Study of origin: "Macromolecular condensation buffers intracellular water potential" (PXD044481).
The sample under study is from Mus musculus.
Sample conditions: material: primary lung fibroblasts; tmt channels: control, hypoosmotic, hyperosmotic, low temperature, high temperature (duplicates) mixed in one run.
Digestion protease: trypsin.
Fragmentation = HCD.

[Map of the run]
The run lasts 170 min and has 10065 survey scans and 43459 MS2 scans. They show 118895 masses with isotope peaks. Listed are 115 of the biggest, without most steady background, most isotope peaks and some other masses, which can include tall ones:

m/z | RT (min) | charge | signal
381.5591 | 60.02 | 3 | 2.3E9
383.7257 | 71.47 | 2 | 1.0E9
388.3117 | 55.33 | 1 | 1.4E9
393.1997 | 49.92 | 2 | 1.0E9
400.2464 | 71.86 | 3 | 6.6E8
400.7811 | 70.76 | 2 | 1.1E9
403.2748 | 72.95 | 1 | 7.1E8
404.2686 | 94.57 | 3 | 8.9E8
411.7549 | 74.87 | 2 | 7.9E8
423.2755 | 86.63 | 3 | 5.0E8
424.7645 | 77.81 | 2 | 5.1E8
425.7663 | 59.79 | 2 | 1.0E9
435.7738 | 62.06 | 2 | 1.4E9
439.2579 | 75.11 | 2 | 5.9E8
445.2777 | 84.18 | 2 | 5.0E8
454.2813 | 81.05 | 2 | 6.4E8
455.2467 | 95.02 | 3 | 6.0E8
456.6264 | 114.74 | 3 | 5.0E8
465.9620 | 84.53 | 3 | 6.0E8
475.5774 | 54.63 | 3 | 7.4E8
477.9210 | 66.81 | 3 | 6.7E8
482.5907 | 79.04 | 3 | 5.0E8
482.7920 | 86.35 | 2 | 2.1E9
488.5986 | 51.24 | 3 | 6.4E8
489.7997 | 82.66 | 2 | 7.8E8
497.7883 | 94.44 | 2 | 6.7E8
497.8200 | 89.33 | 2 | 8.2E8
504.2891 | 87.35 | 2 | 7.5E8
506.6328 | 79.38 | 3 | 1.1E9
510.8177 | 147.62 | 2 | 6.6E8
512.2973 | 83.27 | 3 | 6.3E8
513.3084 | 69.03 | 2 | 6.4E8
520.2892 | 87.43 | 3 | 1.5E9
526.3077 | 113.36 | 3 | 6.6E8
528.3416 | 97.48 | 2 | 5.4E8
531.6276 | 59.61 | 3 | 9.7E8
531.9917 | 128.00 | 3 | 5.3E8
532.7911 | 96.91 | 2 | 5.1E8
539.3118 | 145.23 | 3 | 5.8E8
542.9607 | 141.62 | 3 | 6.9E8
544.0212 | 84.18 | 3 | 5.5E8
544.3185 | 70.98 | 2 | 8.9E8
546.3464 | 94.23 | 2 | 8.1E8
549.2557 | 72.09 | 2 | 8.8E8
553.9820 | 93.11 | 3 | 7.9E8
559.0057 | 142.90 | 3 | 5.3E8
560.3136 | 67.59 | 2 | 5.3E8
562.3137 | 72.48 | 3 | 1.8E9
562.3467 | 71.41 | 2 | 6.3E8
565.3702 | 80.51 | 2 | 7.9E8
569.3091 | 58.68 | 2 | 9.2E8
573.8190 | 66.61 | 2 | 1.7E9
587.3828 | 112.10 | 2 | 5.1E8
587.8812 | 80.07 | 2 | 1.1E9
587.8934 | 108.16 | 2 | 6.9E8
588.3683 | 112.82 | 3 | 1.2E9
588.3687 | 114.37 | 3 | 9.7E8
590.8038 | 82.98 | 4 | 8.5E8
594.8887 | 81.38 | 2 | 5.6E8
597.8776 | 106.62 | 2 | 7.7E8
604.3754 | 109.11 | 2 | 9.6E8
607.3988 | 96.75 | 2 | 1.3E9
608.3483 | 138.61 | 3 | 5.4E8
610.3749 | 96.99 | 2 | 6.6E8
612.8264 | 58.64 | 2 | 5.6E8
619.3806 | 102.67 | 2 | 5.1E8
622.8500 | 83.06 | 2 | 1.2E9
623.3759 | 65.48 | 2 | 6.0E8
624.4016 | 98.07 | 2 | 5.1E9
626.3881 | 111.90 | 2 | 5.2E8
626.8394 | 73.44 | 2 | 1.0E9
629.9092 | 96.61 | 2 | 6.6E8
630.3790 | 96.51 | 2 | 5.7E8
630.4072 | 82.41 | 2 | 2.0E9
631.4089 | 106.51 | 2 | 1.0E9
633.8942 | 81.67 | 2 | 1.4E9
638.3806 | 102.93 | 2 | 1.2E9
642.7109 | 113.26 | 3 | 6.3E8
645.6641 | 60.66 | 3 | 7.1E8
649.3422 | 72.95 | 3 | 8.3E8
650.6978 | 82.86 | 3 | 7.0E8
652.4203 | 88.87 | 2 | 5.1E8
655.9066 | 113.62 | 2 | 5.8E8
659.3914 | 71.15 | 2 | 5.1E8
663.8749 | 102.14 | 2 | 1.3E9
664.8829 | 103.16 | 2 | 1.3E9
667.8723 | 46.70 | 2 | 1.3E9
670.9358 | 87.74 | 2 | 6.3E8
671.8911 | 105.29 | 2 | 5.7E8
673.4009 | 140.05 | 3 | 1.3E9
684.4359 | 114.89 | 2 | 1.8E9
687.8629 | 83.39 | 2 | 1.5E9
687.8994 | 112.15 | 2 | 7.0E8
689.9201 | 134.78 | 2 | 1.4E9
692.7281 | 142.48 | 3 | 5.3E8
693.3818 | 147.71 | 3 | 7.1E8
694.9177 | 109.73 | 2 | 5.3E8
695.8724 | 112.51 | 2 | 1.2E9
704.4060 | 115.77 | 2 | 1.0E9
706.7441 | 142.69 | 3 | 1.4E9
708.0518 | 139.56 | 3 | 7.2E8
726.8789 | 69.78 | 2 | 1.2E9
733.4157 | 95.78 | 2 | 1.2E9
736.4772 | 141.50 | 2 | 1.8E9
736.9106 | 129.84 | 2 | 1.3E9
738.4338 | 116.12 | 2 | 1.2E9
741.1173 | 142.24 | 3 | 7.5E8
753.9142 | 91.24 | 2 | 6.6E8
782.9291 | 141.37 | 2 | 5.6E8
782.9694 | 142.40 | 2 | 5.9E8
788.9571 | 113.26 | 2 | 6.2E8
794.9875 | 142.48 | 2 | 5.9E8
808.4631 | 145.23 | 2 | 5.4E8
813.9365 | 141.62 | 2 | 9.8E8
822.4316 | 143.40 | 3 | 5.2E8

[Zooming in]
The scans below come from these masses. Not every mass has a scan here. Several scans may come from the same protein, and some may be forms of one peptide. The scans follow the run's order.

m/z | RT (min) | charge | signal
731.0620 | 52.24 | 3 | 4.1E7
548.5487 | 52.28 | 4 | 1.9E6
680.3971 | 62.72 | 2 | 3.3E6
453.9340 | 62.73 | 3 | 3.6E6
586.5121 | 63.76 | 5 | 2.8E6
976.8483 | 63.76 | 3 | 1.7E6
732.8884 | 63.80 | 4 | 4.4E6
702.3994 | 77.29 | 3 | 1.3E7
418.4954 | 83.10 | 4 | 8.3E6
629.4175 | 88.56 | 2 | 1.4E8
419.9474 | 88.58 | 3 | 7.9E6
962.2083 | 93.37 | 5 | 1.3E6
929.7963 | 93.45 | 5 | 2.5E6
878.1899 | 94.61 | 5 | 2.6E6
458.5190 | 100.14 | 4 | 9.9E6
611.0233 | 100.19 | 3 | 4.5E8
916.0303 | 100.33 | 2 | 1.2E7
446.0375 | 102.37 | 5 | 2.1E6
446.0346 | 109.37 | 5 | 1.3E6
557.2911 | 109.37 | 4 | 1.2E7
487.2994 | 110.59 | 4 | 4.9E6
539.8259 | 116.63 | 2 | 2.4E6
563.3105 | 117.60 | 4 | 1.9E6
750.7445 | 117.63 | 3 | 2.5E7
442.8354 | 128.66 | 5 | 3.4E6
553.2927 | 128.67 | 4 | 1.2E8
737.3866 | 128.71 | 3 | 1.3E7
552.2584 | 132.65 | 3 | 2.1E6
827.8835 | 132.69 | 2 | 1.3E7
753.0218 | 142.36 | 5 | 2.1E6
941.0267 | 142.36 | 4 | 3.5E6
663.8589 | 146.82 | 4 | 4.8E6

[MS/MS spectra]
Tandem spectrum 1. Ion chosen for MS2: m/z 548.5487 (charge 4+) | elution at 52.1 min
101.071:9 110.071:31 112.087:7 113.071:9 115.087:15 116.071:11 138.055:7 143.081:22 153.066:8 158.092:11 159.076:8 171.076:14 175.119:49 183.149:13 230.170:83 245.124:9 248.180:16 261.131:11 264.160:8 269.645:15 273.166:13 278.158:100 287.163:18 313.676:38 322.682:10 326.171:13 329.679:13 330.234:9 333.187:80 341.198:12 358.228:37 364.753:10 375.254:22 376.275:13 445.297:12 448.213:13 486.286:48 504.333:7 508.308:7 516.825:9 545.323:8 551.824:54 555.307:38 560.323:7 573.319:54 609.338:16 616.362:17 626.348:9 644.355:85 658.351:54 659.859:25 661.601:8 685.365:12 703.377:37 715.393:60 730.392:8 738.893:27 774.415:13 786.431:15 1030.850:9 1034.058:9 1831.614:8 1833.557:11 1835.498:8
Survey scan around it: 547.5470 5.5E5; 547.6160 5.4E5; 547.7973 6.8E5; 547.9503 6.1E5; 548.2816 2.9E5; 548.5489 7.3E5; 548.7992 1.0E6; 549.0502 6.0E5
What each peak is: {"y1 +R": 175.119, "y3 +AS": 333.187, "y4 +D": 448.213, "y6 +PI": 658.351, "y6++": 329.679, "y7++ +K(+229.16)": 508.308, "y8++ +S": 551.824, "y9++ +D": 609.338, "y10++ +T": 659.859, "y11++ +S": 703.377, "y12++ +A": 738.893, "y13++ +A": 774.415, "b1 +(+229.16)-Q": 358.228, "b2 +Q": 486.286, "b3 +S": 573.319, "b4 +A": 644.355, "b5 +A": 715.393, "b6 +A": 786.431, "y1-NH3": 158.092, "y2-NH3": 245.124, "b3-H2O": 555.307, "b4-H2O": 626.348, "a1": 330.234, "a3": 545.323, "a4": 616.362, "int. AA-CO": 115.087, "int. AA": 143.081, "int. SA": 159.076, "int. PID": 326.171, "int. SK(+229.16)": 445.297, "int. DSK(+229.16)": 560.323, "Q immonium": 101.071, "R-NH3 immonium": 112.087, "intact tag": 230.170}
Candidate: (+229.16)-QQSAAASTDSK(+229.16)PIDASR, probability 99%

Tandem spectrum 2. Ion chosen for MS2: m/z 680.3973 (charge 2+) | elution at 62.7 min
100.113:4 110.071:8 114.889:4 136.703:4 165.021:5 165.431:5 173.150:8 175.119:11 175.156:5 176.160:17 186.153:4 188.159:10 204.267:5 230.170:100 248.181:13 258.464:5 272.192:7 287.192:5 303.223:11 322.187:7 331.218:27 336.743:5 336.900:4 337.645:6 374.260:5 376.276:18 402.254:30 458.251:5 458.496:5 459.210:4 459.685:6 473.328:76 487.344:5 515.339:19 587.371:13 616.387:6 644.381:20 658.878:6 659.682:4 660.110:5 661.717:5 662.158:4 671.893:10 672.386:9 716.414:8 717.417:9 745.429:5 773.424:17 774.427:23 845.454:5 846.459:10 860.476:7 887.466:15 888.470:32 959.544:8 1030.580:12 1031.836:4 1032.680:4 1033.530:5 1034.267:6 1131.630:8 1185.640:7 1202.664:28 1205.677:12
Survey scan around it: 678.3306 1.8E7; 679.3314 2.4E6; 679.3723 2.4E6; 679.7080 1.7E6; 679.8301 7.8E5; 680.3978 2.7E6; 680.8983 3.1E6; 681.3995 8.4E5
What each peak is: {"y1 +K(+229.16)": 376.276, "y2 +P": 473.328, "y3 +N": 587.371, "y4 +E": 716.414, "y5 +E": 845.454, "b1 +(+229.16)-T": 331.218, "b2 +A": 402.254, "b3 +L": 515.339, "b4 +E": 644.381, "b5 +E": 773.424, "b6 +N": 887.466, "a1": 303.223, "a2": 374.260, "a3": 487.344, "a4": 616.387, "a5": 745.429, "intact tag": 230.170}
Candidate: (+229.16)-TALEENPK(+229.16), probability 99%

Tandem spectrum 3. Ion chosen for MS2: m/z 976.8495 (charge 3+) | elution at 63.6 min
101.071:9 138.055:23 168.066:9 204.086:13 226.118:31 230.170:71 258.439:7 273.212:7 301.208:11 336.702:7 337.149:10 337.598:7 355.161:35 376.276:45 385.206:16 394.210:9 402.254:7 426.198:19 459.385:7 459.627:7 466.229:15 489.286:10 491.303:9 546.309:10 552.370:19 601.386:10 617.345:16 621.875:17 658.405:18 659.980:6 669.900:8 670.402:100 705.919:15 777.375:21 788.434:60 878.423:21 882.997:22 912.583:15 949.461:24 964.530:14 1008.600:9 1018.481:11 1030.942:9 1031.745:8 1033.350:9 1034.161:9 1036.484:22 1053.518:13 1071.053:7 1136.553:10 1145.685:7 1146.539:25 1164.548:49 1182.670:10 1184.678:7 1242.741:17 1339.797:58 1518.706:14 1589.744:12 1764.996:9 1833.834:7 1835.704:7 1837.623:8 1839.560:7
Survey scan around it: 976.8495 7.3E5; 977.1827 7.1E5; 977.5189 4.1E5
What each peak is: {"y1 +K(+229.16)": 376.276, "y2 +D": 491.303, "y5 +PAE": 788.434, "y6 +K(+229.16)": 1145.685, "y7 +P": 1242.741, "y7++": 621.875, "y8 +P": 1339.797, "y8++": 670.402, "y9++ +A": 705.919, "y12 +PQE": 1764.996, "y12++": 882.997, "b1 +(+229.16)-A": 301.208, "b2 +T": 402.254, "b3 +S": 489.286, "b4 +G": 546.309, "b5 +A": 617.345, "b6 +C(+57.02)": 777.375, "b7 +T": 878.423, "b8 +A": 949.461, "b9 +S": 1036.484, "b10 +Q": 1164.548, "b13 +PQE": 1518.706, "b14 +A": 1589.744, "b17++ +PPK(+229.16)": 1071.053, "b9-H2O": 1018.481, "b10-H2O": 1146.539, "a1": 273.212, "a10": 1136.553, "int. QP": 226.118, "int. PQE-H2O": 337.149, "int. PQE": 355.161, "int. PQEA": 426.198, "int. PPK(+229.16)": 552.370, "Q immonium": 101.071, "intact tag": 230.170}
Candidate: (+229.16)-ATSGAC(+57.02)TASQPQEAPPK(+229.16)PAEDK(+229.16), probability 99%

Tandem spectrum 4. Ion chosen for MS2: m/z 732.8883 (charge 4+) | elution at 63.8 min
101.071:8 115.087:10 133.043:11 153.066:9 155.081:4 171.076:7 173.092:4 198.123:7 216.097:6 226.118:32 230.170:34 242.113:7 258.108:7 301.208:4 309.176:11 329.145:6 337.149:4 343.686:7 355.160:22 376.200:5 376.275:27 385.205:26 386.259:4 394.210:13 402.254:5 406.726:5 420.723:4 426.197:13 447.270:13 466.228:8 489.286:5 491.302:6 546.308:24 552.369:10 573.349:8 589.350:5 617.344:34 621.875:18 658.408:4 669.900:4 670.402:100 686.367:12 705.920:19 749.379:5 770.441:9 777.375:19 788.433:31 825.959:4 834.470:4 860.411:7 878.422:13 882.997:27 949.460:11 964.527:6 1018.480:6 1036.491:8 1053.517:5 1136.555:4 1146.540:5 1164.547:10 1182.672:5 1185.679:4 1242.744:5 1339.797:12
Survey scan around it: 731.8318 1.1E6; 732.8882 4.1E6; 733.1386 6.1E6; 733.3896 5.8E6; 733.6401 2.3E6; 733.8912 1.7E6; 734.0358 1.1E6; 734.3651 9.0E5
Same neutral mass as scan 3, at another charge and at about the same time. The peaks in common include that scan's y2, y5, y7, y7++, y8, y8++, y9++ and y12++.
What each peak is: {"y1 +K(+229.16)": 376.275, "y2 +D": 491.302, "y5 +PAE": 788.433, "y6++ +K(+229.16)": 573.349, "y7 +P": 1242.744, "y7++": 621.875, "y8 +P": 1339.797, "y8++": 670.402, "y8+++": 447.270, "y9++ +A": 705.920, "y10++ +E": 770.441, "y11++ +Q": 834.470, "y12++ +P": 882.997, "b1 +(+229.16)-A": 301.208, "b2 +T": 402.254, "b3 +S": 489.286, "b4 +G": 546.308, "b5 +A": 617.344, "b6 +C(+57.02)": 777.375, "b7 +T": 878.422, "b8 +A": 949.460, "b9 +S": 1036.491, "b10 +Q": 1164.547, "y11-NH3++": 825.959, "b7-H2O": 860.411, "b9-H2O": 1018.480, "b10-H2O": 1146.540, "a5": 589.350, "a6": 749.379, "a10": 1136.555, "int. TA-H2O": 155.081, "int. TA": 173.092, "int. QP-CO": 198.123, "int. SQ": 216.097, "int. QP": 226.118, "int. QE": 258.108, "int. QEA": 329.145, "int. PQE-H2O": 337.149, "int. PQE": 355.160, "int. PQEA": 426.197, "int. PPK(+229.16)": 552.369, "Q immonium": 101.071, "C(cam) immonium": 133.043, "intact tag": 230.170}
Candidate: (+229.16)-ATSGAC(+57.02)TASQPQEAPPK(+229.16)PAEDK(+229.16), probability 99%

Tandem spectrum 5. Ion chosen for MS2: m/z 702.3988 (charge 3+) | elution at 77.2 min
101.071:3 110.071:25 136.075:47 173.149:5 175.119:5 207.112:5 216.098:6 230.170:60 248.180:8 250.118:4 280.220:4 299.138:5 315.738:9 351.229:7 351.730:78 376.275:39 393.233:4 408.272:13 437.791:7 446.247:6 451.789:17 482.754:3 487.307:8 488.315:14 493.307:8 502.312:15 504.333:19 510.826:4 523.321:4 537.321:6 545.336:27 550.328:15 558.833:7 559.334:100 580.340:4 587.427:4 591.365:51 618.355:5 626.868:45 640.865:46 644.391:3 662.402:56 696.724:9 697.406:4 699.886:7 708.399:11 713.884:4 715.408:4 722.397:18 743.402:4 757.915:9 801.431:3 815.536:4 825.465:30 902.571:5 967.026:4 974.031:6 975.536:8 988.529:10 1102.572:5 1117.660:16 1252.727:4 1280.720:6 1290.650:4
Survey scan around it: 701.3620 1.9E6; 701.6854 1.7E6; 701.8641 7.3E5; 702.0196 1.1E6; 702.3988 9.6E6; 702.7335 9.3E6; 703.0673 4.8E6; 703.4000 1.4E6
What each peak is: {"y1 +K(+229.16)": 376.275, "y2 +Q": 504.333, "y3 +S": 591.365, "y4 +A": 662.402, "y5 +Y": 825.465, "y6 +Y": 988.529, "y7 +N": 1102.572, "y9 +ST": 1290.650, "b1 +(+229.16)-K(+229.16)": 587.427, "b2++ +D": 351.730, "b3 +I": 815.536, "b3++": 408.272, "b4 +S": 902.571, "b4++": 451.789, "b5++ +T": 502.312, "b6 +N": 1117.660, "b6++": 559.334, "b7 +Y": 1280.720, "b7++": 640.865, "b8++ +Y": 722.397, "b9++ +A": 757.915, "b10++ +S": 801.431, "y2-NH3": 487.307, "y4-H2O": 644.391, "b5-H2O++": 493.307, "b6-H2O++": 550.328, "b8-NH3++": 713.884, "a7": 1252.727, "precursor-NH3+++": 696.724, "int. TN": 216.098, "Q immonium": 101.071, "Y immonium": 136.075, "intact tag": 230.170}
Candidate: (+229.16)-K(+229.16)DISTNYYASQK(+229.16), probability 99%

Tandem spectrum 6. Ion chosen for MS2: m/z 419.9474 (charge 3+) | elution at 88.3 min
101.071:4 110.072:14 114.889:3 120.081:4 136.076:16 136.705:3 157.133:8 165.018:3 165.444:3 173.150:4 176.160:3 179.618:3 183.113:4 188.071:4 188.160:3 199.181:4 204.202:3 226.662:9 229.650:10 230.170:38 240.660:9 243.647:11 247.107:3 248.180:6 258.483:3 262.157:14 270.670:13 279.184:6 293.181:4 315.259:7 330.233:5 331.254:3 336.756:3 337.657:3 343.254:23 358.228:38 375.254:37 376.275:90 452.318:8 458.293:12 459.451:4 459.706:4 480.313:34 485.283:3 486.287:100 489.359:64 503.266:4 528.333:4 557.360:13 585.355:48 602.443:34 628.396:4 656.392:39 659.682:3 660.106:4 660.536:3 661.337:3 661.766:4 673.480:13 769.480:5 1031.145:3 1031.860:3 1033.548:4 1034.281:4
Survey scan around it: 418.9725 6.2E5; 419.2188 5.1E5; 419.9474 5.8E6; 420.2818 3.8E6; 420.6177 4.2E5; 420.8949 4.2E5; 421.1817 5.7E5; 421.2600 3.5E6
What each peak is: {"y1 +K(+229.16)": 376.275, "y2 +L": 489.359, "y3 +L": 602.443, "y4 +A": 673.480, "b1 +(+229.16)-Q": 358.228, "b2 +Q": 486.287, "b3 +V": 585.355, "b4 +A": 656.392, "b5 +L": 769.480, "a1": 330.233, "a2": 458.293, "a3": 557.360, "a4": 628.396, "Q immonium": 101.071, "intact tag": 230.170}
Candidate: (+229.16)-QQVALLK(+229.16), probability 99%

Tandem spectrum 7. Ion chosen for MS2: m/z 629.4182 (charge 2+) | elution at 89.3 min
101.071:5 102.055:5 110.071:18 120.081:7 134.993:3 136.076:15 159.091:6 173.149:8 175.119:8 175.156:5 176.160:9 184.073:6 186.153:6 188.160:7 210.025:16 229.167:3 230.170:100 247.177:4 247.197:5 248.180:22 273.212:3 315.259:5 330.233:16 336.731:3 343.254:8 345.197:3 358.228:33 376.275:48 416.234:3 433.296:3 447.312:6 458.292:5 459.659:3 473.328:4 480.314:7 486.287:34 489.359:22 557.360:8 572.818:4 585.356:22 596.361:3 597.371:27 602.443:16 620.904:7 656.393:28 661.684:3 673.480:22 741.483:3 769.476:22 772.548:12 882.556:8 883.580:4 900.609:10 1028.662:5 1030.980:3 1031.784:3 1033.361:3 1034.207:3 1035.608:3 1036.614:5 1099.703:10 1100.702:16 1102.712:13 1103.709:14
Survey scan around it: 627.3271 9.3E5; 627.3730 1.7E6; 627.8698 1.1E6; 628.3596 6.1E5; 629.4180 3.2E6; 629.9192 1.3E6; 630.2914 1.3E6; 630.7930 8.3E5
Same neutral mass as scan 6, in a different charge state. The peaks in common include that scan's b2, b3, b4, b5, y1, y2, y3 and y4.
What each peak is: {"y1 +K(+229.16)": 376.275, "y2 +L": 489.359, "y3 +L": 602.443, "y4 +A": 673.480, "y5 +V": 772.548, "y6 +Q": 900.609, "b1 +(+229.16)-Q": 358.228, "b2 +Q": 486.287, "b3 +V": 585.356, "b4 +A": 656.393, "b5 +L": 769.476, "b6 +L": 882.556, "y6-NH3": 883.580, "a1": 330.233, "a2": 458.292, "a3": 557.360, "a5": 741.483, "precursor-NH3++": 620.904, "Q immonium": 101.071, "intact tag": 230.170}
Candidate: (+229.16)-QQVALLK(+229.16), probability 99%

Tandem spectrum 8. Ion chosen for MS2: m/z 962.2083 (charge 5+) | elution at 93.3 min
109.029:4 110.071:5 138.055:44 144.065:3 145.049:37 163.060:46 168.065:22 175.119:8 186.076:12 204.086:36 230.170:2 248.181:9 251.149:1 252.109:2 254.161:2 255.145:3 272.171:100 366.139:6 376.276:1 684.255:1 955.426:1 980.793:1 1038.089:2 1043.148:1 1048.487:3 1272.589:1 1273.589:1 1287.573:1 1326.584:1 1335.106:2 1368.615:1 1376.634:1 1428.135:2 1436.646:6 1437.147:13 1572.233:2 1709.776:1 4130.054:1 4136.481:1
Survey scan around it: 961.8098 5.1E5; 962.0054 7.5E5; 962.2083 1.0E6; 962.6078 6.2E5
What each peak is: no ion series assigned
Candidate: not identified

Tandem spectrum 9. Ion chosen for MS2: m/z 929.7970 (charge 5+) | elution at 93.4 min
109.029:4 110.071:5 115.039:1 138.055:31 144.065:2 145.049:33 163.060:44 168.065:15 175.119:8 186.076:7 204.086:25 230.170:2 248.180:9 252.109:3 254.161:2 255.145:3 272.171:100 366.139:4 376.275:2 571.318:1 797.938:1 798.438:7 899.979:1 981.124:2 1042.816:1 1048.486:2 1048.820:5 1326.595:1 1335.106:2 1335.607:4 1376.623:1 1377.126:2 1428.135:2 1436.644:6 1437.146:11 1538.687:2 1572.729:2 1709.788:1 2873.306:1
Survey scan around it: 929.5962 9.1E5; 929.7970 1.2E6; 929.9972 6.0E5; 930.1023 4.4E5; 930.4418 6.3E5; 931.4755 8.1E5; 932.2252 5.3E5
What each peak is: no ion series assigned
Candidate: no peptide assigned

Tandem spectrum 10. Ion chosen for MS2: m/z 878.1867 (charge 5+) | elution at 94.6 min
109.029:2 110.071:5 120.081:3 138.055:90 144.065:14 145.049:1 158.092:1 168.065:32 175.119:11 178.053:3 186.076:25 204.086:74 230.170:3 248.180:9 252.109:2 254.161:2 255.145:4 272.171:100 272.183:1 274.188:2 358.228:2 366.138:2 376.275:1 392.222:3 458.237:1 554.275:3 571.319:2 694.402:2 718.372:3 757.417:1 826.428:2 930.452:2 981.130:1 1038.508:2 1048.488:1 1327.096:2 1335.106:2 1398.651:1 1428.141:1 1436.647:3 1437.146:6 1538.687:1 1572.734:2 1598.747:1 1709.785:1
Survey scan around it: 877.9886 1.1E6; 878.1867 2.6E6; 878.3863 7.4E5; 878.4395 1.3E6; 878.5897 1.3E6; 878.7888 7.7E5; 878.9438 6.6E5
What each peak is: no ion series assigned
Candidate: none found

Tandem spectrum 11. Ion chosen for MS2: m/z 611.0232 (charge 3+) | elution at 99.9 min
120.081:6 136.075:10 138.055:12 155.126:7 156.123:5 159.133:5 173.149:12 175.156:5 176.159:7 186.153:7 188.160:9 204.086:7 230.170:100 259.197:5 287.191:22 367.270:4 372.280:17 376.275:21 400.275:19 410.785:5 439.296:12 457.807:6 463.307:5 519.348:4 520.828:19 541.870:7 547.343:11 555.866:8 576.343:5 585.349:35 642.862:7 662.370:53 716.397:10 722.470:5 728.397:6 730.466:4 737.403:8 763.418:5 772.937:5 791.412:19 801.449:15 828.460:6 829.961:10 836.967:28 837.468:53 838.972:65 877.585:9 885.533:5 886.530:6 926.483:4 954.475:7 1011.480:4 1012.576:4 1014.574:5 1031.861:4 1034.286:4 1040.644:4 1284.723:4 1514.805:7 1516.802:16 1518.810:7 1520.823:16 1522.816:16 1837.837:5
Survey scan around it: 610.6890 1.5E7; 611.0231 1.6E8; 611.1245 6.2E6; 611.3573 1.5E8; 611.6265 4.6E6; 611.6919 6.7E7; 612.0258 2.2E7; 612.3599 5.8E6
What each peak is: {"y1 +K(+229.16)": 376.275, "y2++ +K(+229.16)": 367.270, "y3++ +S": 410.785, "y4 +G": 877.585, "y4++": 439.296, "y5 +Y": 1040.644, "y5++": 520.828, "y6++ +E": 585.349, "y7 +D": 1284.723, "y7++": 642.862, "y8++ +F": 716.397, "y9++ +L": 772.937, "b1 +(+229.16)-G": 287.191, "b2 +L": 400.275, "b3 +F": 547.343, "b4 +D": 662.370, "b5 +E": 791.412, "b6 +Y": 954.475, "b9++ +GSK(+229.16)": 728.397, "y6-H2O++": 576.343, "a1": 259.197, "a2": 372.280, "a3": 519.348, "a5": 763.418, "a6": 926.483, "F immonium": 120.081, "Y immonium": 136.075, "intact tag": 230.170}
Candidate: (+229.16)-GLFDEYGSK(+229.16)K(+229.16), probability 99%

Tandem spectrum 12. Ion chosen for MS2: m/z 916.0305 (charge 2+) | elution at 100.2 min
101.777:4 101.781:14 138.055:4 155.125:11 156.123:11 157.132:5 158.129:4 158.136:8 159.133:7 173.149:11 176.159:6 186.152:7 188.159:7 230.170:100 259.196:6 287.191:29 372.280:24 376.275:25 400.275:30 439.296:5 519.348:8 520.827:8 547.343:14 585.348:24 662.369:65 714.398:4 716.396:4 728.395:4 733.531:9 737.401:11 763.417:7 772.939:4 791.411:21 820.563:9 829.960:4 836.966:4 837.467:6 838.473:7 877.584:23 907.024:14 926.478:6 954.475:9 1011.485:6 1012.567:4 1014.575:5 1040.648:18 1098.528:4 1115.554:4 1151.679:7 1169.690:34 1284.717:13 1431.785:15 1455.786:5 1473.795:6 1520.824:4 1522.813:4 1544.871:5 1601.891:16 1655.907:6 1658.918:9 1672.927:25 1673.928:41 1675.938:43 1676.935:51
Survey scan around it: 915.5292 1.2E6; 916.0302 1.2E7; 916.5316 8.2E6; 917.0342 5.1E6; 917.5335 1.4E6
Same neutral mass as scan 11, in a different charge state and at about the same time. Recurring here: that scan's y1, y4, y5, y5++, y6++, y7, y8++ and y9++.
What each peak is: {"y1 +K(+229.16)": 376.275, "y2 +K(+229.16)": 733.531, "y3 +S": 820.563, "y4 +G": 877.584, "y5 +Y": 1040.648, "y5++": 520.827, "y6 +E": 1169.690, "y6++": 585.348, "y7 +D": 1284.717, "y8 +F": 1431.785, "y8++": 716.396, "y9 +L": 1544.871, "y9++": 772.939, "b1 +(+229.16)-G": 287.191, "b2 +L": 400.275, "b3 +F": 547.343, "b4 +D": 662.369, "b5 +E": 791.411, "b6 +Y": 954.475, "b8 +GS": 1098.528, "b9 +K(+229.16)": 1455.786, "b9++": 728.395, "y6-H2O": 1151.679, "a1": 259.196, "a2": 372.280, "a3": 519.348, "a5": 763.417, "a6": 926.478, "precursor-H2O++": 907.024, "intact tag": 230.170}
Candidate: (+229.16)-GLFDEYGSK(+229.16)K(+229.16), probability 99%

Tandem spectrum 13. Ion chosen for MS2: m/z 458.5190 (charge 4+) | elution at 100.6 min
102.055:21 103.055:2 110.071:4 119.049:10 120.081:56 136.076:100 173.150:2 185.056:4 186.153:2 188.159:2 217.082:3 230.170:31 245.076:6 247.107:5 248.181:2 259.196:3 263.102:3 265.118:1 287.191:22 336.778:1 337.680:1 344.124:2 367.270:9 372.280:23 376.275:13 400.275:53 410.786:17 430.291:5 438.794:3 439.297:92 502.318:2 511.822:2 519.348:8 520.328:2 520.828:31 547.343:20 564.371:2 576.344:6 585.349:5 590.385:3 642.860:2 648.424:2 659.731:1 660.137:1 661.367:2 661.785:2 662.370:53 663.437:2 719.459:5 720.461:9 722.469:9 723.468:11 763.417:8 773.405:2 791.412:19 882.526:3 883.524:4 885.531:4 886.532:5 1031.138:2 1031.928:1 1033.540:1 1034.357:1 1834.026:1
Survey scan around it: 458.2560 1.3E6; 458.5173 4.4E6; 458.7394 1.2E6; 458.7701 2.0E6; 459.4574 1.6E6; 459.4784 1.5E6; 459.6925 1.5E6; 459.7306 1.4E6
Same neutral mass as scan 12, in a different charge state and at about the same time. Shared peaks include scan 12's b1, b2, b3, b4, b5, y1, y5++ and y6++.
What each peak is: {"y1 +K(+229.16)": 376.275, "y2++ +K(+229.16)": 367.270, "y3++ +S": 410.786, "y4++ +G": 439.297, "y5++ +Y": 520.828, "y6++ +E": 585.349, "y7++ +D": 642.860, "b1 +(+229.16)-G": 287.191, "b2 +L": 400.275, "b3 +F": 547.343, "b4 +D": 662.370, "b5 +E": 791.412, "y4-H2O++": 430.291, "y5-H2O++": 511.822, "y6-H2O++": 576.344, "b5-H2O": 773.405, "a1": 259.196, "a2": 372.280, "a3": 519.348, "a5": 763.417, "int. DE-CO": 217.082, "int. DE": 245.076, "int. FD": 263.102, "int. GSK(+229.16)": 502.318, "E immonium": 102.055, "F immonium": 120.081, "Y immonium": 136.076, "intact tag": 230.170}
Candidate: (+229.16)-GLFDEYGSK(+229.16)K(+229.16), probability 99%

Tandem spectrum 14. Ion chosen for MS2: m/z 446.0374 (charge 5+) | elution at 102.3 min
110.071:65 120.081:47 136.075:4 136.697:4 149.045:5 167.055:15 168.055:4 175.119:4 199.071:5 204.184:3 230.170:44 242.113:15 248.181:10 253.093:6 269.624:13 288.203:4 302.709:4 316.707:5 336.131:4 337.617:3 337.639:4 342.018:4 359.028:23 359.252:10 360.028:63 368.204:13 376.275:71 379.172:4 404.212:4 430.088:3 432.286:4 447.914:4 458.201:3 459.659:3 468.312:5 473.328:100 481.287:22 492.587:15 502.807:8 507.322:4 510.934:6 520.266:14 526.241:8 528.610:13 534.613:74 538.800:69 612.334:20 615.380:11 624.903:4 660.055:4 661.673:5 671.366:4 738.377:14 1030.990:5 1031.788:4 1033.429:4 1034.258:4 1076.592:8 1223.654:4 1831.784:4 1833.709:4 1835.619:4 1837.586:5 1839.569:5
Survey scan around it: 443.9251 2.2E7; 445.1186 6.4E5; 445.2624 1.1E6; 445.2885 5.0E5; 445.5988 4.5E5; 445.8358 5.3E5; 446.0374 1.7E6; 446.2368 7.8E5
What each peak is: {"y1 +K(+229.16)": 376.275, "y2 +P": 473.328, "b3++ +(+229.16)-RVF": 316.707, "b6++ +ITD": 481.287, "b7 +D": 1076.592, "b7++": 538.800, "b8 +F": 1223.654, "b8++": 612.334, "b10++ +HD": 738.377, "b10+++": 492.587, "y1-NH3": 359.252, "b2-NH3": 468.312, "b3-NH3": 615.380, "int. HD": 253.093, "H immonium": 110.071, "F immonium": 120.081, "intact tag": 230.170}
Candidate: (+229.16)-RVFITDDFHDM(+15.99)MPK(+229.16), probability 65%; or (+229.16)-RVFITDDFHDMM(+15.99)PK(+229.16), probability 20%
The doubt is over which residue is modified.

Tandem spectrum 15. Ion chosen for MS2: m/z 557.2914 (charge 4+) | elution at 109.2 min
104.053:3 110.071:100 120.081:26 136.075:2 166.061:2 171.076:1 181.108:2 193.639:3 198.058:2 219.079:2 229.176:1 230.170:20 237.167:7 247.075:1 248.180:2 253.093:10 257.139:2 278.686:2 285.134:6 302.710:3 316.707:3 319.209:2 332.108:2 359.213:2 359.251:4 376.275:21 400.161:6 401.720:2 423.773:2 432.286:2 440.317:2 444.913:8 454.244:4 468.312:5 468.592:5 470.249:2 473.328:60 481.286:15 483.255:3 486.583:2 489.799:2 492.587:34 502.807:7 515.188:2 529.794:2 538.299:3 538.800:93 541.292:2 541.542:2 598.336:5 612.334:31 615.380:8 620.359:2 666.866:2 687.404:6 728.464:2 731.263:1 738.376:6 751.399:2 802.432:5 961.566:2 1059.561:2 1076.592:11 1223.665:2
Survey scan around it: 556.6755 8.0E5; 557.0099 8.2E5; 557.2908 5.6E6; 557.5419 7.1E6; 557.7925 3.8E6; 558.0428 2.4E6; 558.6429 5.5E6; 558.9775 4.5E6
What each peak is: {"y1 +K(+229.16)": 376.275, "y2 +P": 473.328, "y2++": 237.167, "y3 +M(+15.99)": 620.359, "y4 +M": 751.399, "b1++ +(+229.16)-R": 193.639, "b3++ +VF": 316.707, "b5++ +IT": 423.773, "b6 +D": 961.566, "b6++": 481.286, "b7 +D": 1076.592, "b7++": 538.800, "b8 +F": 1223.665, "b8++": 612.334, "b9+++ +H": 454.244, "b10++ +D": 738.376, "b10+++": 492.587, "y1-NH3": 359.251, "y4-CH4SO": 687.404, "y5-CH4SO": 802.432, "b2-NH3": 468.312, "b3-NH3": 615.380, "b4-NH3": 728.464, "b7-NH3": 1059.561, "b7-H2O++": 529.794, "precursor-CH4SO++++": 541.292, "int. DM-CO": 219.079, "int. DM": 247.075, "int. HD": 253.093, "int. FH-CO": 257.139, "int. FH": 285.134, "int. TDD": 332.108, "int. DFH": 400.161, "int. DDFH": 515.188, "M immonium": 104.053, "H immonium": 110.071, "F immonium": 120.081, "intact tag": 230.170, "precursor-CH4SO++++ 13C": 541.542}
Candidate: (+229.16)-RVFITDDFHDMM(+15.99)PK(+229.16), probability 75%; or (+229.16)-RVFITDDFHDM(+15.99)MPK(+229.16), probability 20%
The doubt is over which residue is modified.

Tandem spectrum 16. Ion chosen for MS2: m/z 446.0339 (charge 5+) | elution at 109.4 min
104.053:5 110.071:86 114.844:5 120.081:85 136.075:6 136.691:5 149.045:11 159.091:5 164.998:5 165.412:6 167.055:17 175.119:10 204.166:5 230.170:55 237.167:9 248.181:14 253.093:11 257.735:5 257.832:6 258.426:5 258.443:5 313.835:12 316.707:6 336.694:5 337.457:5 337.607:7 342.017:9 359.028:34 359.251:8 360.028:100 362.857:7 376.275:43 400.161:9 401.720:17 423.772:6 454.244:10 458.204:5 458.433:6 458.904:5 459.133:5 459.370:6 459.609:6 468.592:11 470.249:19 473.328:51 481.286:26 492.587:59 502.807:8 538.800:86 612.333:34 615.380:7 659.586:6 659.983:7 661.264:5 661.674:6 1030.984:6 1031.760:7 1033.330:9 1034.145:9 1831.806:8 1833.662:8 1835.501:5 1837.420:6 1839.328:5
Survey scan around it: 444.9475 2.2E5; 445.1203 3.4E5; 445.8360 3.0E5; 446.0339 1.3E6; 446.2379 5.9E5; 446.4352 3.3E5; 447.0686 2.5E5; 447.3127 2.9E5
What each peak is: {"y1 +K(+229.16)": 376.275, "y2 +P": 473.328, "y2++": 237.167, "b3++ +(+229.16)-RVF": 316.707, "b5++ +IT": 423.772, "b6++ +D": 481.286, "b7++ +D": 538.800, "b8++ +F": 612.333, "b9+++ +H": 454.244, "b10+++ +D": 492.587, "y1-NH3": 359.251, "b3-NH3": 615.380, "int. HD": 253.093, "int. DFH": 400.161, "M immonium": 104.053, "H immonium": 110.071, "F immonium": 120.081, "intact tag": 230.170}
Candidate: (+229.16)-RVFITDDFHDM(+15.99)MPK(+229.16), probability 60%; or (+229.16)-RVFITDDFHDMM(+15.99)PK(+229.16), probability 35%
The doubt is over which residue is modified.

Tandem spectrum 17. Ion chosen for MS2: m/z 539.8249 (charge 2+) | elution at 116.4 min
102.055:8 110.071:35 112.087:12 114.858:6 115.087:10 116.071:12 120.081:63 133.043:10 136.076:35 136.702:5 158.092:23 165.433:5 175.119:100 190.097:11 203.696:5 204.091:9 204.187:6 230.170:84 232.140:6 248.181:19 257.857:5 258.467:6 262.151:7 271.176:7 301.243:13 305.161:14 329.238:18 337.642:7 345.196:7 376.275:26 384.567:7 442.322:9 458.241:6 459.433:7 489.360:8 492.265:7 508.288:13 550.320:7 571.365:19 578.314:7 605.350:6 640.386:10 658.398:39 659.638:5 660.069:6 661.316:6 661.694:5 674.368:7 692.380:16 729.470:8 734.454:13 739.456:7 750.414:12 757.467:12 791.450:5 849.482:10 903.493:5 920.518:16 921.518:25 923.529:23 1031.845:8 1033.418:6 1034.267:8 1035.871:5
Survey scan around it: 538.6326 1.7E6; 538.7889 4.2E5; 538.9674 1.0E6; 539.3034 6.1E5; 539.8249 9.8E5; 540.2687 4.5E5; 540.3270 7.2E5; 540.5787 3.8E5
What each peak is: {"y1 +R": 175.119, "y4 +SVF": 508.288, "y6 +LE": 750.414, "b1 +(+229.16)-V": 329.238, "b2 +L": 442.322, "b3 +E": 571.365, "b4 +S": 658.398, "b5 +V": 757.467, "y1-NH3": 158.092, "y2-NH3": 305.161, "b4-H2O": 640.386, "b5-H2O": 739.456, "a1": 301.243, "a5": 729.470, "E immonium": 102.055, "R-NH3 immonium": 112.087, "F immonium": 120.081, "intact tag": 230.170}
Candidate: (+229.16)-VLESVFR, probability 85%

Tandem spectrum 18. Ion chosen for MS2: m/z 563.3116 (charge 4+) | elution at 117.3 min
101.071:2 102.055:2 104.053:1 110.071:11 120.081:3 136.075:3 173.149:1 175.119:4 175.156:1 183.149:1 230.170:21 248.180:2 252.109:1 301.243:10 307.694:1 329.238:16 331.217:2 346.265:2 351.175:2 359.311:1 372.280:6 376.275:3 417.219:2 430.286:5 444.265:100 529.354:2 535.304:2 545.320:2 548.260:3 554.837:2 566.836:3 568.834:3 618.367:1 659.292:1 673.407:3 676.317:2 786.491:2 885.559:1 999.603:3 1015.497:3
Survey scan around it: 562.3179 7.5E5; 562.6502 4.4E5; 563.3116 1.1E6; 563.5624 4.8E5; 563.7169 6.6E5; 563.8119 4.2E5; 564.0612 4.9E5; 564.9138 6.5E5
What each peak is: {"y1 +R": 175.119, "y3 +QN": 417.219, "y4 +M": 548.260, "y5 +Q": 676.317, "y8 +PLE": 1015.497, "b1 +(+229.16)-T": 331.217, "b2 +V": 430.286, "b3 +V": 529.354, "b5 +SG": 673.407, "b6 +L": 786.491, "b7 +V": 885.559, "b8 +N": 999.603, "b9++ +H": 568.834, "b10++ +V": 618.367, "y5-NH3": 659.292, "int. VNH": 351.175, "Q immonium": 101.071, "E immonium": 102.055, "M immonium": 104.053, "H immonium": 110.071, "intact tag": 230.170}
Candidate: (+229.16)-TVVSGLVNHVPLEQMQNR, probability 99%

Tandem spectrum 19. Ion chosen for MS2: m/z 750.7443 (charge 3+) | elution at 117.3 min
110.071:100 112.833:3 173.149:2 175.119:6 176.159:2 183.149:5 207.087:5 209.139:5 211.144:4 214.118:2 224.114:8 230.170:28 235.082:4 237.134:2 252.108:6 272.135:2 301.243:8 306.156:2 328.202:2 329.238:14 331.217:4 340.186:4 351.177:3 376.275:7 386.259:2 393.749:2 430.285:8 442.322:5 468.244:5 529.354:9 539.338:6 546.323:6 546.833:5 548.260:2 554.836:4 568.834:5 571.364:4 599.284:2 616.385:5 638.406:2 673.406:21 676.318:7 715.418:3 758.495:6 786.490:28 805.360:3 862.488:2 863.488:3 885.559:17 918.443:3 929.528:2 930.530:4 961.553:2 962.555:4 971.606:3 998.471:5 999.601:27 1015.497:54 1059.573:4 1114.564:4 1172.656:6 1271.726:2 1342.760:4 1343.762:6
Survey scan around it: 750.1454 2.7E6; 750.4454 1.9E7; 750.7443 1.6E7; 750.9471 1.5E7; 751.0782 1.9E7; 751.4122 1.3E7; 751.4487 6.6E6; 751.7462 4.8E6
The same neutral mass as scan 18, in a different charge state and at about the same time. The peaks in common include that scan's b6, b7, b8, b9++, y1, y4, y5 and y8.
What each peak is: {"y1 +R": 175.119, "y4 +MQN": 548.260, "y5 +Q": 676.318, "y6 +E": 805.360, "y7 +L": 918.443, "y8 +P": 1015.497, "y9 +V": 1114.564, "b1 +(+229.16)-T": 331.217, "b2 +V": 430.285, "b3 +V": 529.354, "b4 +S": 616.385, "b5 +G": 673.406, "b6 +L": 786.490, "b7 +V": 885.559, "b8 +N": 999.601, "b9++ +H": 568.834, "y2-NH3": 272.135, "y8-NH3": 998.471, "a6": 758.495, "a8": 971.606, "int. PL-CO": 183.149, "int. HV-CO": 209.139, "int. PL": 211.144, "int. VN": 214.118, "int. NH-CO": 224.114, "int. HV": 237.134, "int. NH": 252.108, "int. PLE": 340.186, "int. VNH": 351.177, "int. PLEQ": 468.244, "int. PLEQM": 599.284, "H immonium": 110.071, "intact tag": 230.170}
Candidate: (+229.16)-TVVSGLVNHVPLEQMQNR, probability 99%
Probably mixed in: (+229.16)-VIEGSFVYK(+229.16) [z=2] - y1 376.275, b2 442.322, y2 539.338, b3 571.364, y3 638.406, b5 715.418, b6 862.488, y6 929.528, b7 961.553

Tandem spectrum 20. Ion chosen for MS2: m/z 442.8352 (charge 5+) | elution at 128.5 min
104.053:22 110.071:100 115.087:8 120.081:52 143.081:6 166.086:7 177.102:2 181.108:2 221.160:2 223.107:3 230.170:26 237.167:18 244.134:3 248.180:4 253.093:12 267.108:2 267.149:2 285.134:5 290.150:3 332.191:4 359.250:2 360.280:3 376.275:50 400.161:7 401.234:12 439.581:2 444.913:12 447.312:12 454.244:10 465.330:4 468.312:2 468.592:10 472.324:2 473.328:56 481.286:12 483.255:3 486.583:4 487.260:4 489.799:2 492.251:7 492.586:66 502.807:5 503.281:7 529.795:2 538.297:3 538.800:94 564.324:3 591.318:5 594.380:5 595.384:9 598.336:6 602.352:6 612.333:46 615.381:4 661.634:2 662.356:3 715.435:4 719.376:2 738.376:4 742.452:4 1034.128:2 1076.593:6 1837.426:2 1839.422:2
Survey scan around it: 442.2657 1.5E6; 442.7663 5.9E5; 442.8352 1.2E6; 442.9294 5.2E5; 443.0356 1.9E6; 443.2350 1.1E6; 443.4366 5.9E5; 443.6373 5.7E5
What each peak is: {"y1 +K(+229.16)": 376.275, "y2 +P": 473.328, "y2++": 237.167, "b6++": 481.286, "b7 +D": 1076.593, "b7++": 538.800, "b8++ +F": 612.333, "b9+++ +H": 454.244, "b10++ +D": 738.376, "b10+++": 492.586, "y1-NH3": 359.250, "b2-NH3": 468.312, "b3-NH3": 615.381, "b7-H2O++": 529.795, "int. HD": 253.093, "int. FH": 285.134, "int. DFH": 400.161, "M immonium": 104.053, "H immonium": 110.071, "F immonium": 120.081, "intact tag": 230.170}
Candidate: (+229.16)-RVFITDDFHDMMPK(+229.16), probability 99%

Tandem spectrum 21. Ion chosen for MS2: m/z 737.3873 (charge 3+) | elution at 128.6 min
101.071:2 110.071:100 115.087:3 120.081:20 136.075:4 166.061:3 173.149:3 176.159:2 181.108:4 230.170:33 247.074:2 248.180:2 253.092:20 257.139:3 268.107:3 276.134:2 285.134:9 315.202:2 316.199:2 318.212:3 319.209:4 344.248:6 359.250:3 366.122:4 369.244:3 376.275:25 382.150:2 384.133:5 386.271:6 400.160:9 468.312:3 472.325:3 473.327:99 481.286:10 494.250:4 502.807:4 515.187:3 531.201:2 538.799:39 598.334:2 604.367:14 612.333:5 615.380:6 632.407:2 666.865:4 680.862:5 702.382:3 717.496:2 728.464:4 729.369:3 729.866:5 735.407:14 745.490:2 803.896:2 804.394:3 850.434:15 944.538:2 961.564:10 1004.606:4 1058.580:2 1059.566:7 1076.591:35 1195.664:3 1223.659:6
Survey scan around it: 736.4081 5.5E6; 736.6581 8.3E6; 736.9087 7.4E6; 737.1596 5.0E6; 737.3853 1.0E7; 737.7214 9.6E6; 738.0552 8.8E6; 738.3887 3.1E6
The same neutral mass as scan 20, in a different charge state and at about the same time. Recurring here: that scan's b6++, b7, b7++, b8++, y1 and y2.
What each peak is: {"y1 +K(+229.16)": 376.275, "y2 +P": 473.327, "y3 +M": 604.367, "y4 +M": 735.407, "y5 +D": 850.434, "y6++ +H": 494.250, "b1 +(+229.16)-R": 386.271, "b3 +VF": 632.407, "b4 +I": 745.490, "b6 +TD": 961.564, "b6++": 481.286, "b7 +D": 1076.591, "b7++": 538.799, "b8 +F": 1223.659, "b8++": 612.333, "b9++ +H": 680.862, "b11++ +DM": 803.896, "y1-NH3": 359.250, "b2-NH3": 468.312, "b3-NH3": 615.380, "b4-NH3": 728.464, "b6-NH3": 944.538, "b7-H2O": 1058.580, "b7-NH3": 1059.566, "b10-H2O++": 729.369, "b10-NH3++": 729.866, "a4": 717.496, "a8": 1195.664, "int. DM": 247.074, "int. HD": 253.092, "int. FH-CO": 257.139, "int. FH": 285.134, "int. HDM": 384.133, "int. DFH": 400.160, "int. DDFH": 515.187, "int. FHDM": 531.201, "H immonium": 110.071, "F immonium": 120.081, "intact tag": 230.170, "b11++ 13C": 804.394}
Candidate: (+229.16)-RVFITDDFHDMMPK(+229.16), probability 99%

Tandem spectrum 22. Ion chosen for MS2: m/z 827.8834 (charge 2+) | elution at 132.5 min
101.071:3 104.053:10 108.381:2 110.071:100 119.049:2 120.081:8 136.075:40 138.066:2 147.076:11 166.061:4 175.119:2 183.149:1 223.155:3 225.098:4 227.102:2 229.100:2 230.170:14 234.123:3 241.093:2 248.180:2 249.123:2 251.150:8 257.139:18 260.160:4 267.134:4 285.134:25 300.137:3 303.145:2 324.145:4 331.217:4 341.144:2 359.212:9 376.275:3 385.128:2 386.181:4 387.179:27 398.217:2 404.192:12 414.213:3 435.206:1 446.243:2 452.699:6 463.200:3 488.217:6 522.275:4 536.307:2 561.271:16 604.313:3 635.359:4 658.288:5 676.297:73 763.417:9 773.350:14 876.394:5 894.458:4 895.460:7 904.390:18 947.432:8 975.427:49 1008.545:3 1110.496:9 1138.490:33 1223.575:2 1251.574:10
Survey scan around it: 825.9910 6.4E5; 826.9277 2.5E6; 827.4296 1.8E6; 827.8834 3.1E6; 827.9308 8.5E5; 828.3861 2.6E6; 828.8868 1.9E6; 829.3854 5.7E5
What each peak is: {"y2 +FT": 267.134, "y3 +H": 404.192, "b1 +(+229.16)-E": 359.212, "b2 +S": 446.243, "b3 +D": 561.271, "b4 +D": 676.297, "b5 +P": 773.350, "b6 +M": 904.390, "b7 +A": 975.427, "b8 +Y": 1138.490, "b9 +I": 1251.574, "y2-H2O": 249.123, "y3-H2O": 386.181, "b4-H2O": 658.288, "a1": 331.217, "a6": 876.394, "a7": 947.432, "a8": 1110.496, "a9": 1223.575, "int. IH-CO": 223.155, "int. PM": 229.100, "int. IH": 251.150, "int. HF-CO": 257.139, "int. HF": 285.134, "int. PMA": 300.137, "int. IHF": 398.217, "int. YIH": 414.213, "int. PMAY": 463.200, "M immonium": 104.053, "H immonium": 110.071, "F immonium": 120.081, "Y immonium": 136.075, "intact tag": 230.170}
Candidate: (+229.16)-ESDDPMAYIHFT, probability 99%

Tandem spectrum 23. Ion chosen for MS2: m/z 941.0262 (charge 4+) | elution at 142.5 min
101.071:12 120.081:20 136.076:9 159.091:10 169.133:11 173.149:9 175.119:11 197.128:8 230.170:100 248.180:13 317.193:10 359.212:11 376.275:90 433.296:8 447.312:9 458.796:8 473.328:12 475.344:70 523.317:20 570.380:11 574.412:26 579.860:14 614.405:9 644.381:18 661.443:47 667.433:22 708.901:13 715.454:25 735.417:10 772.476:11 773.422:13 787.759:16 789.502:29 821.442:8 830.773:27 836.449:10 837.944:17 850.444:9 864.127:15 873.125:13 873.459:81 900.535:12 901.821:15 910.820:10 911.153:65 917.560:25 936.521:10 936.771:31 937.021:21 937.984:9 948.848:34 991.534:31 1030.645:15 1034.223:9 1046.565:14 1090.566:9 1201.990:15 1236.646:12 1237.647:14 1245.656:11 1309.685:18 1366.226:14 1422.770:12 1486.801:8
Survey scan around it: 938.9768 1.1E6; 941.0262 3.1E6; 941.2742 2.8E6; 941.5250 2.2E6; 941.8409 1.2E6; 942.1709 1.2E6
What each peak is: {"y1 +K(+229.16)": 376.275, "y2 +V": 475.344, "y3 +V": 574.412, "y4 +S": 661.443, "y5 +Q": 789.502, "y6 +Q": 917.560, "y7 +L": 1030.645, "b1 +(+229.16)-E": 359.212, "b4++ +SLK(+229.16)": 458.796, "b5++ +E": 523.317, "b6++ +L": 579.860, "b7++ +E": 644.381, "b8++ +E": 708.901, "b9++ +E": 773.422, "b10++ +E": 837.944, "b11++ +A": 873.459, "b12++ +E": 937.984, "b14+++ +K(+229.16)E": 787.759, "b15++ +E": 1245.656, "b15+++": 830.773, "b16++ +Q": 1309.685, "b17++ +L": 1366.226, "b17+++": 911.153, "b18++ +L": 1422.770, "b18+++": 948.848, "b19++ +Q": 1486.801, "b19+++": 991.534, "b20+++ +Q": 1034.223, "y5-NH3": 772.476, "y6-NH3": 900.535, "b15-H2O++": 1236.646, "precursor-H2O++++": 936.521, "precursor-NH3++++": 936.771, "Q immonium": 101.071, "intact tag": 230.170, "precursor-NH3++++ 13C": 937.021}
Candidate: (+229.16)-ESLK(+229.16)ELEEEEAEK(+229.16)EEQLLQQSVVK(+229.16), probability 99%

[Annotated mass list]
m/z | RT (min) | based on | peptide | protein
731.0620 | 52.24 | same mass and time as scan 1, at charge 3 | (+229.16)-QQSAAASTDSK(+229.16)PIDASR | Aimp1
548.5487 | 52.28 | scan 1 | (+229.16)-QQSAAASTDSK(+229.16)PIDASR | Aimp1
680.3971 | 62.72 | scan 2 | (+229.16)-TALEENPK(+229.16) | Pdcl3
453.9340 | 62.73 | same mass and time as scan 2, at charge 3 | (+229.16)-TALEENPK(+229.16) | Pdcl3
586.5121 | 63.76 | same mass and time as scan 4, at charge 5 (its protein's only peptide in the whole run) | (+229.16)-ATSGAC(+57.02)TASQPQEAPPK(+229.16)PAEDK(+229.16) | Clptm1 (rests on one peptide)
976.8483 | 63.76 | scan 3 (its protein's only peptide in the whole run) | (+229.16)-ATSGAC(+57.02)TASQPQEAPPK(+229.16)PAEDK(+229.16) | Clptm1 (rests on one peptide)
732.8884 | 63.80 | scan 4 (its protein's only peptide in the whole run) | (+229.16)-ATSGAC(+57.02)TASQPQEAPPK(+229.16)PAEDK(+229.16) | Clptm1 (rests on one peptide)
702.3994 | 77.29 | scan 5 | (+229.16)-K(+229.16)DISTNYYASQK(+229.16) | Hsp90b1
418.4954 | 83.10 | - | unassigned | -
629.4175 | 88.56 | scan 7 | (+229.16)-QQVALLK(+229.16) | Aimp1
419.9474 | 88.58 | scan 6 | (+229.16)-QQVALLK(+229.16) | Aimp1
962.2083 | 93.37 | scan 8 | unassigned | -
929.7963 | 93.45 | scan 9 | unassigned | -
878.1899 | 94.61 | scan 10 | unassigned | -
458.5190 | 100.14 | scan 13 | (+229.16)-GLFDEYGSK(+229.16)K(+229.16) | Hsp90b1
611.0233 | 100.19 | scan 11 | (+229.16)-GLFDEYGSK(+229.16)K(+229.16) | Hsp90b1
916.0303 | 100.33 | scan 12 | (+229.16)-GLFDEYGSK(+229.16)K(+229.16) | Hsp90b1
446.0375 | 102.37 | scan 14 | (+229.16)-RVFITDDFHDM(+15.99)MPK(+229.16) (site uncertain) | Hsp90b1
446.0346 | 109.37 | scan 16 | (+229.16)-RVFITDDFHDM(+15.99)MPK(+229.16) (site uncertain) | Hsp90b1
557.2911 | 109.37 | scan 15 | (+229.16)-RVFITDDFHDMM(+15.99)PK(+229.16) (site uncertain) | Hsp90b1
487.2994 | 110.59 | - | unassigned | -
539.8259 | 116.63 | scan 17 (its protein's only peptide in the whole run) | (+229.16)-VLESVFR | Pcgf6 (rests on one peptide)
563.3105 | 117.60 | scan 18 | (+229.16)-TVVSGLVNHVPLEQMQNR | Aimp1
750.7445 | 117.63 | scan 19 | (+229.16)-TVVSGLVNHVPLEQMQNR | Aimp1
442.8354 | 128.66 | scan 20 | (+229.16)-RVFITDDFHDMMPK(+229.16) | Hsp90b1
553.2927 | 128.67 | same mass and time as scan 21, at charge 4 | (+229.16)-RVFITDDFHDMMPK(+229.16) | Hsp90b1
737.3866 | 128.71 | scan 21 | (+229.16)-RVFITDDFHDMMPK(+229.16) | Hsp90b1
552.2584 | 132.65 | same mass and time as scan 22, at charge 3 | (+229.16)-ESDDPMAYIHFT | Hsp90b1
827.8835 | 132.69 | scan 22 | (+229.16)-ESDDPMAYIHFT | Hsp90b1
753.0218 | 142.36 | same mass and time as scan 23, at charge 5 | (+229.16)-ESLK(+229.16)ELEEEEAEK(+229.16)EEQLLQQSVVK(+229.16) | Pdcl3
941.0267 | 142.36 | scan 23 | (+229.16)-ESLK(+229.16)ELEEEEAEK(+229.16)EEQLLQQSVVK(+229.16) | Pdcl3
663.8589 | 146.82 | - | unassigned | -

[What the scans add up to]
- Scans 1, 6, 7, 18 and 19: 3 peptides of Aminoacyl tRNA synthase complex-interacting multifunctional protein 1 (Aimp1, P31230). These scans cover residues 27-33, 136-152 and 186-203 of its 310 residues.
- Scans 2 and 23: 2 peptides of Phosducin-like protein 3 (Pdcl3, Q8BVF2). These scans cover residues 24-47 and 207-214 of its 240 residues.
- Scans 5, 11, 12, 13, 14, 15, 16, 20, 21 and 22: 4 peptides of Endoplasmin (Hsp90b1, P08113). These scans cover residues 365-376, 396-405, 415-428 and 671-682 of its 802 residues.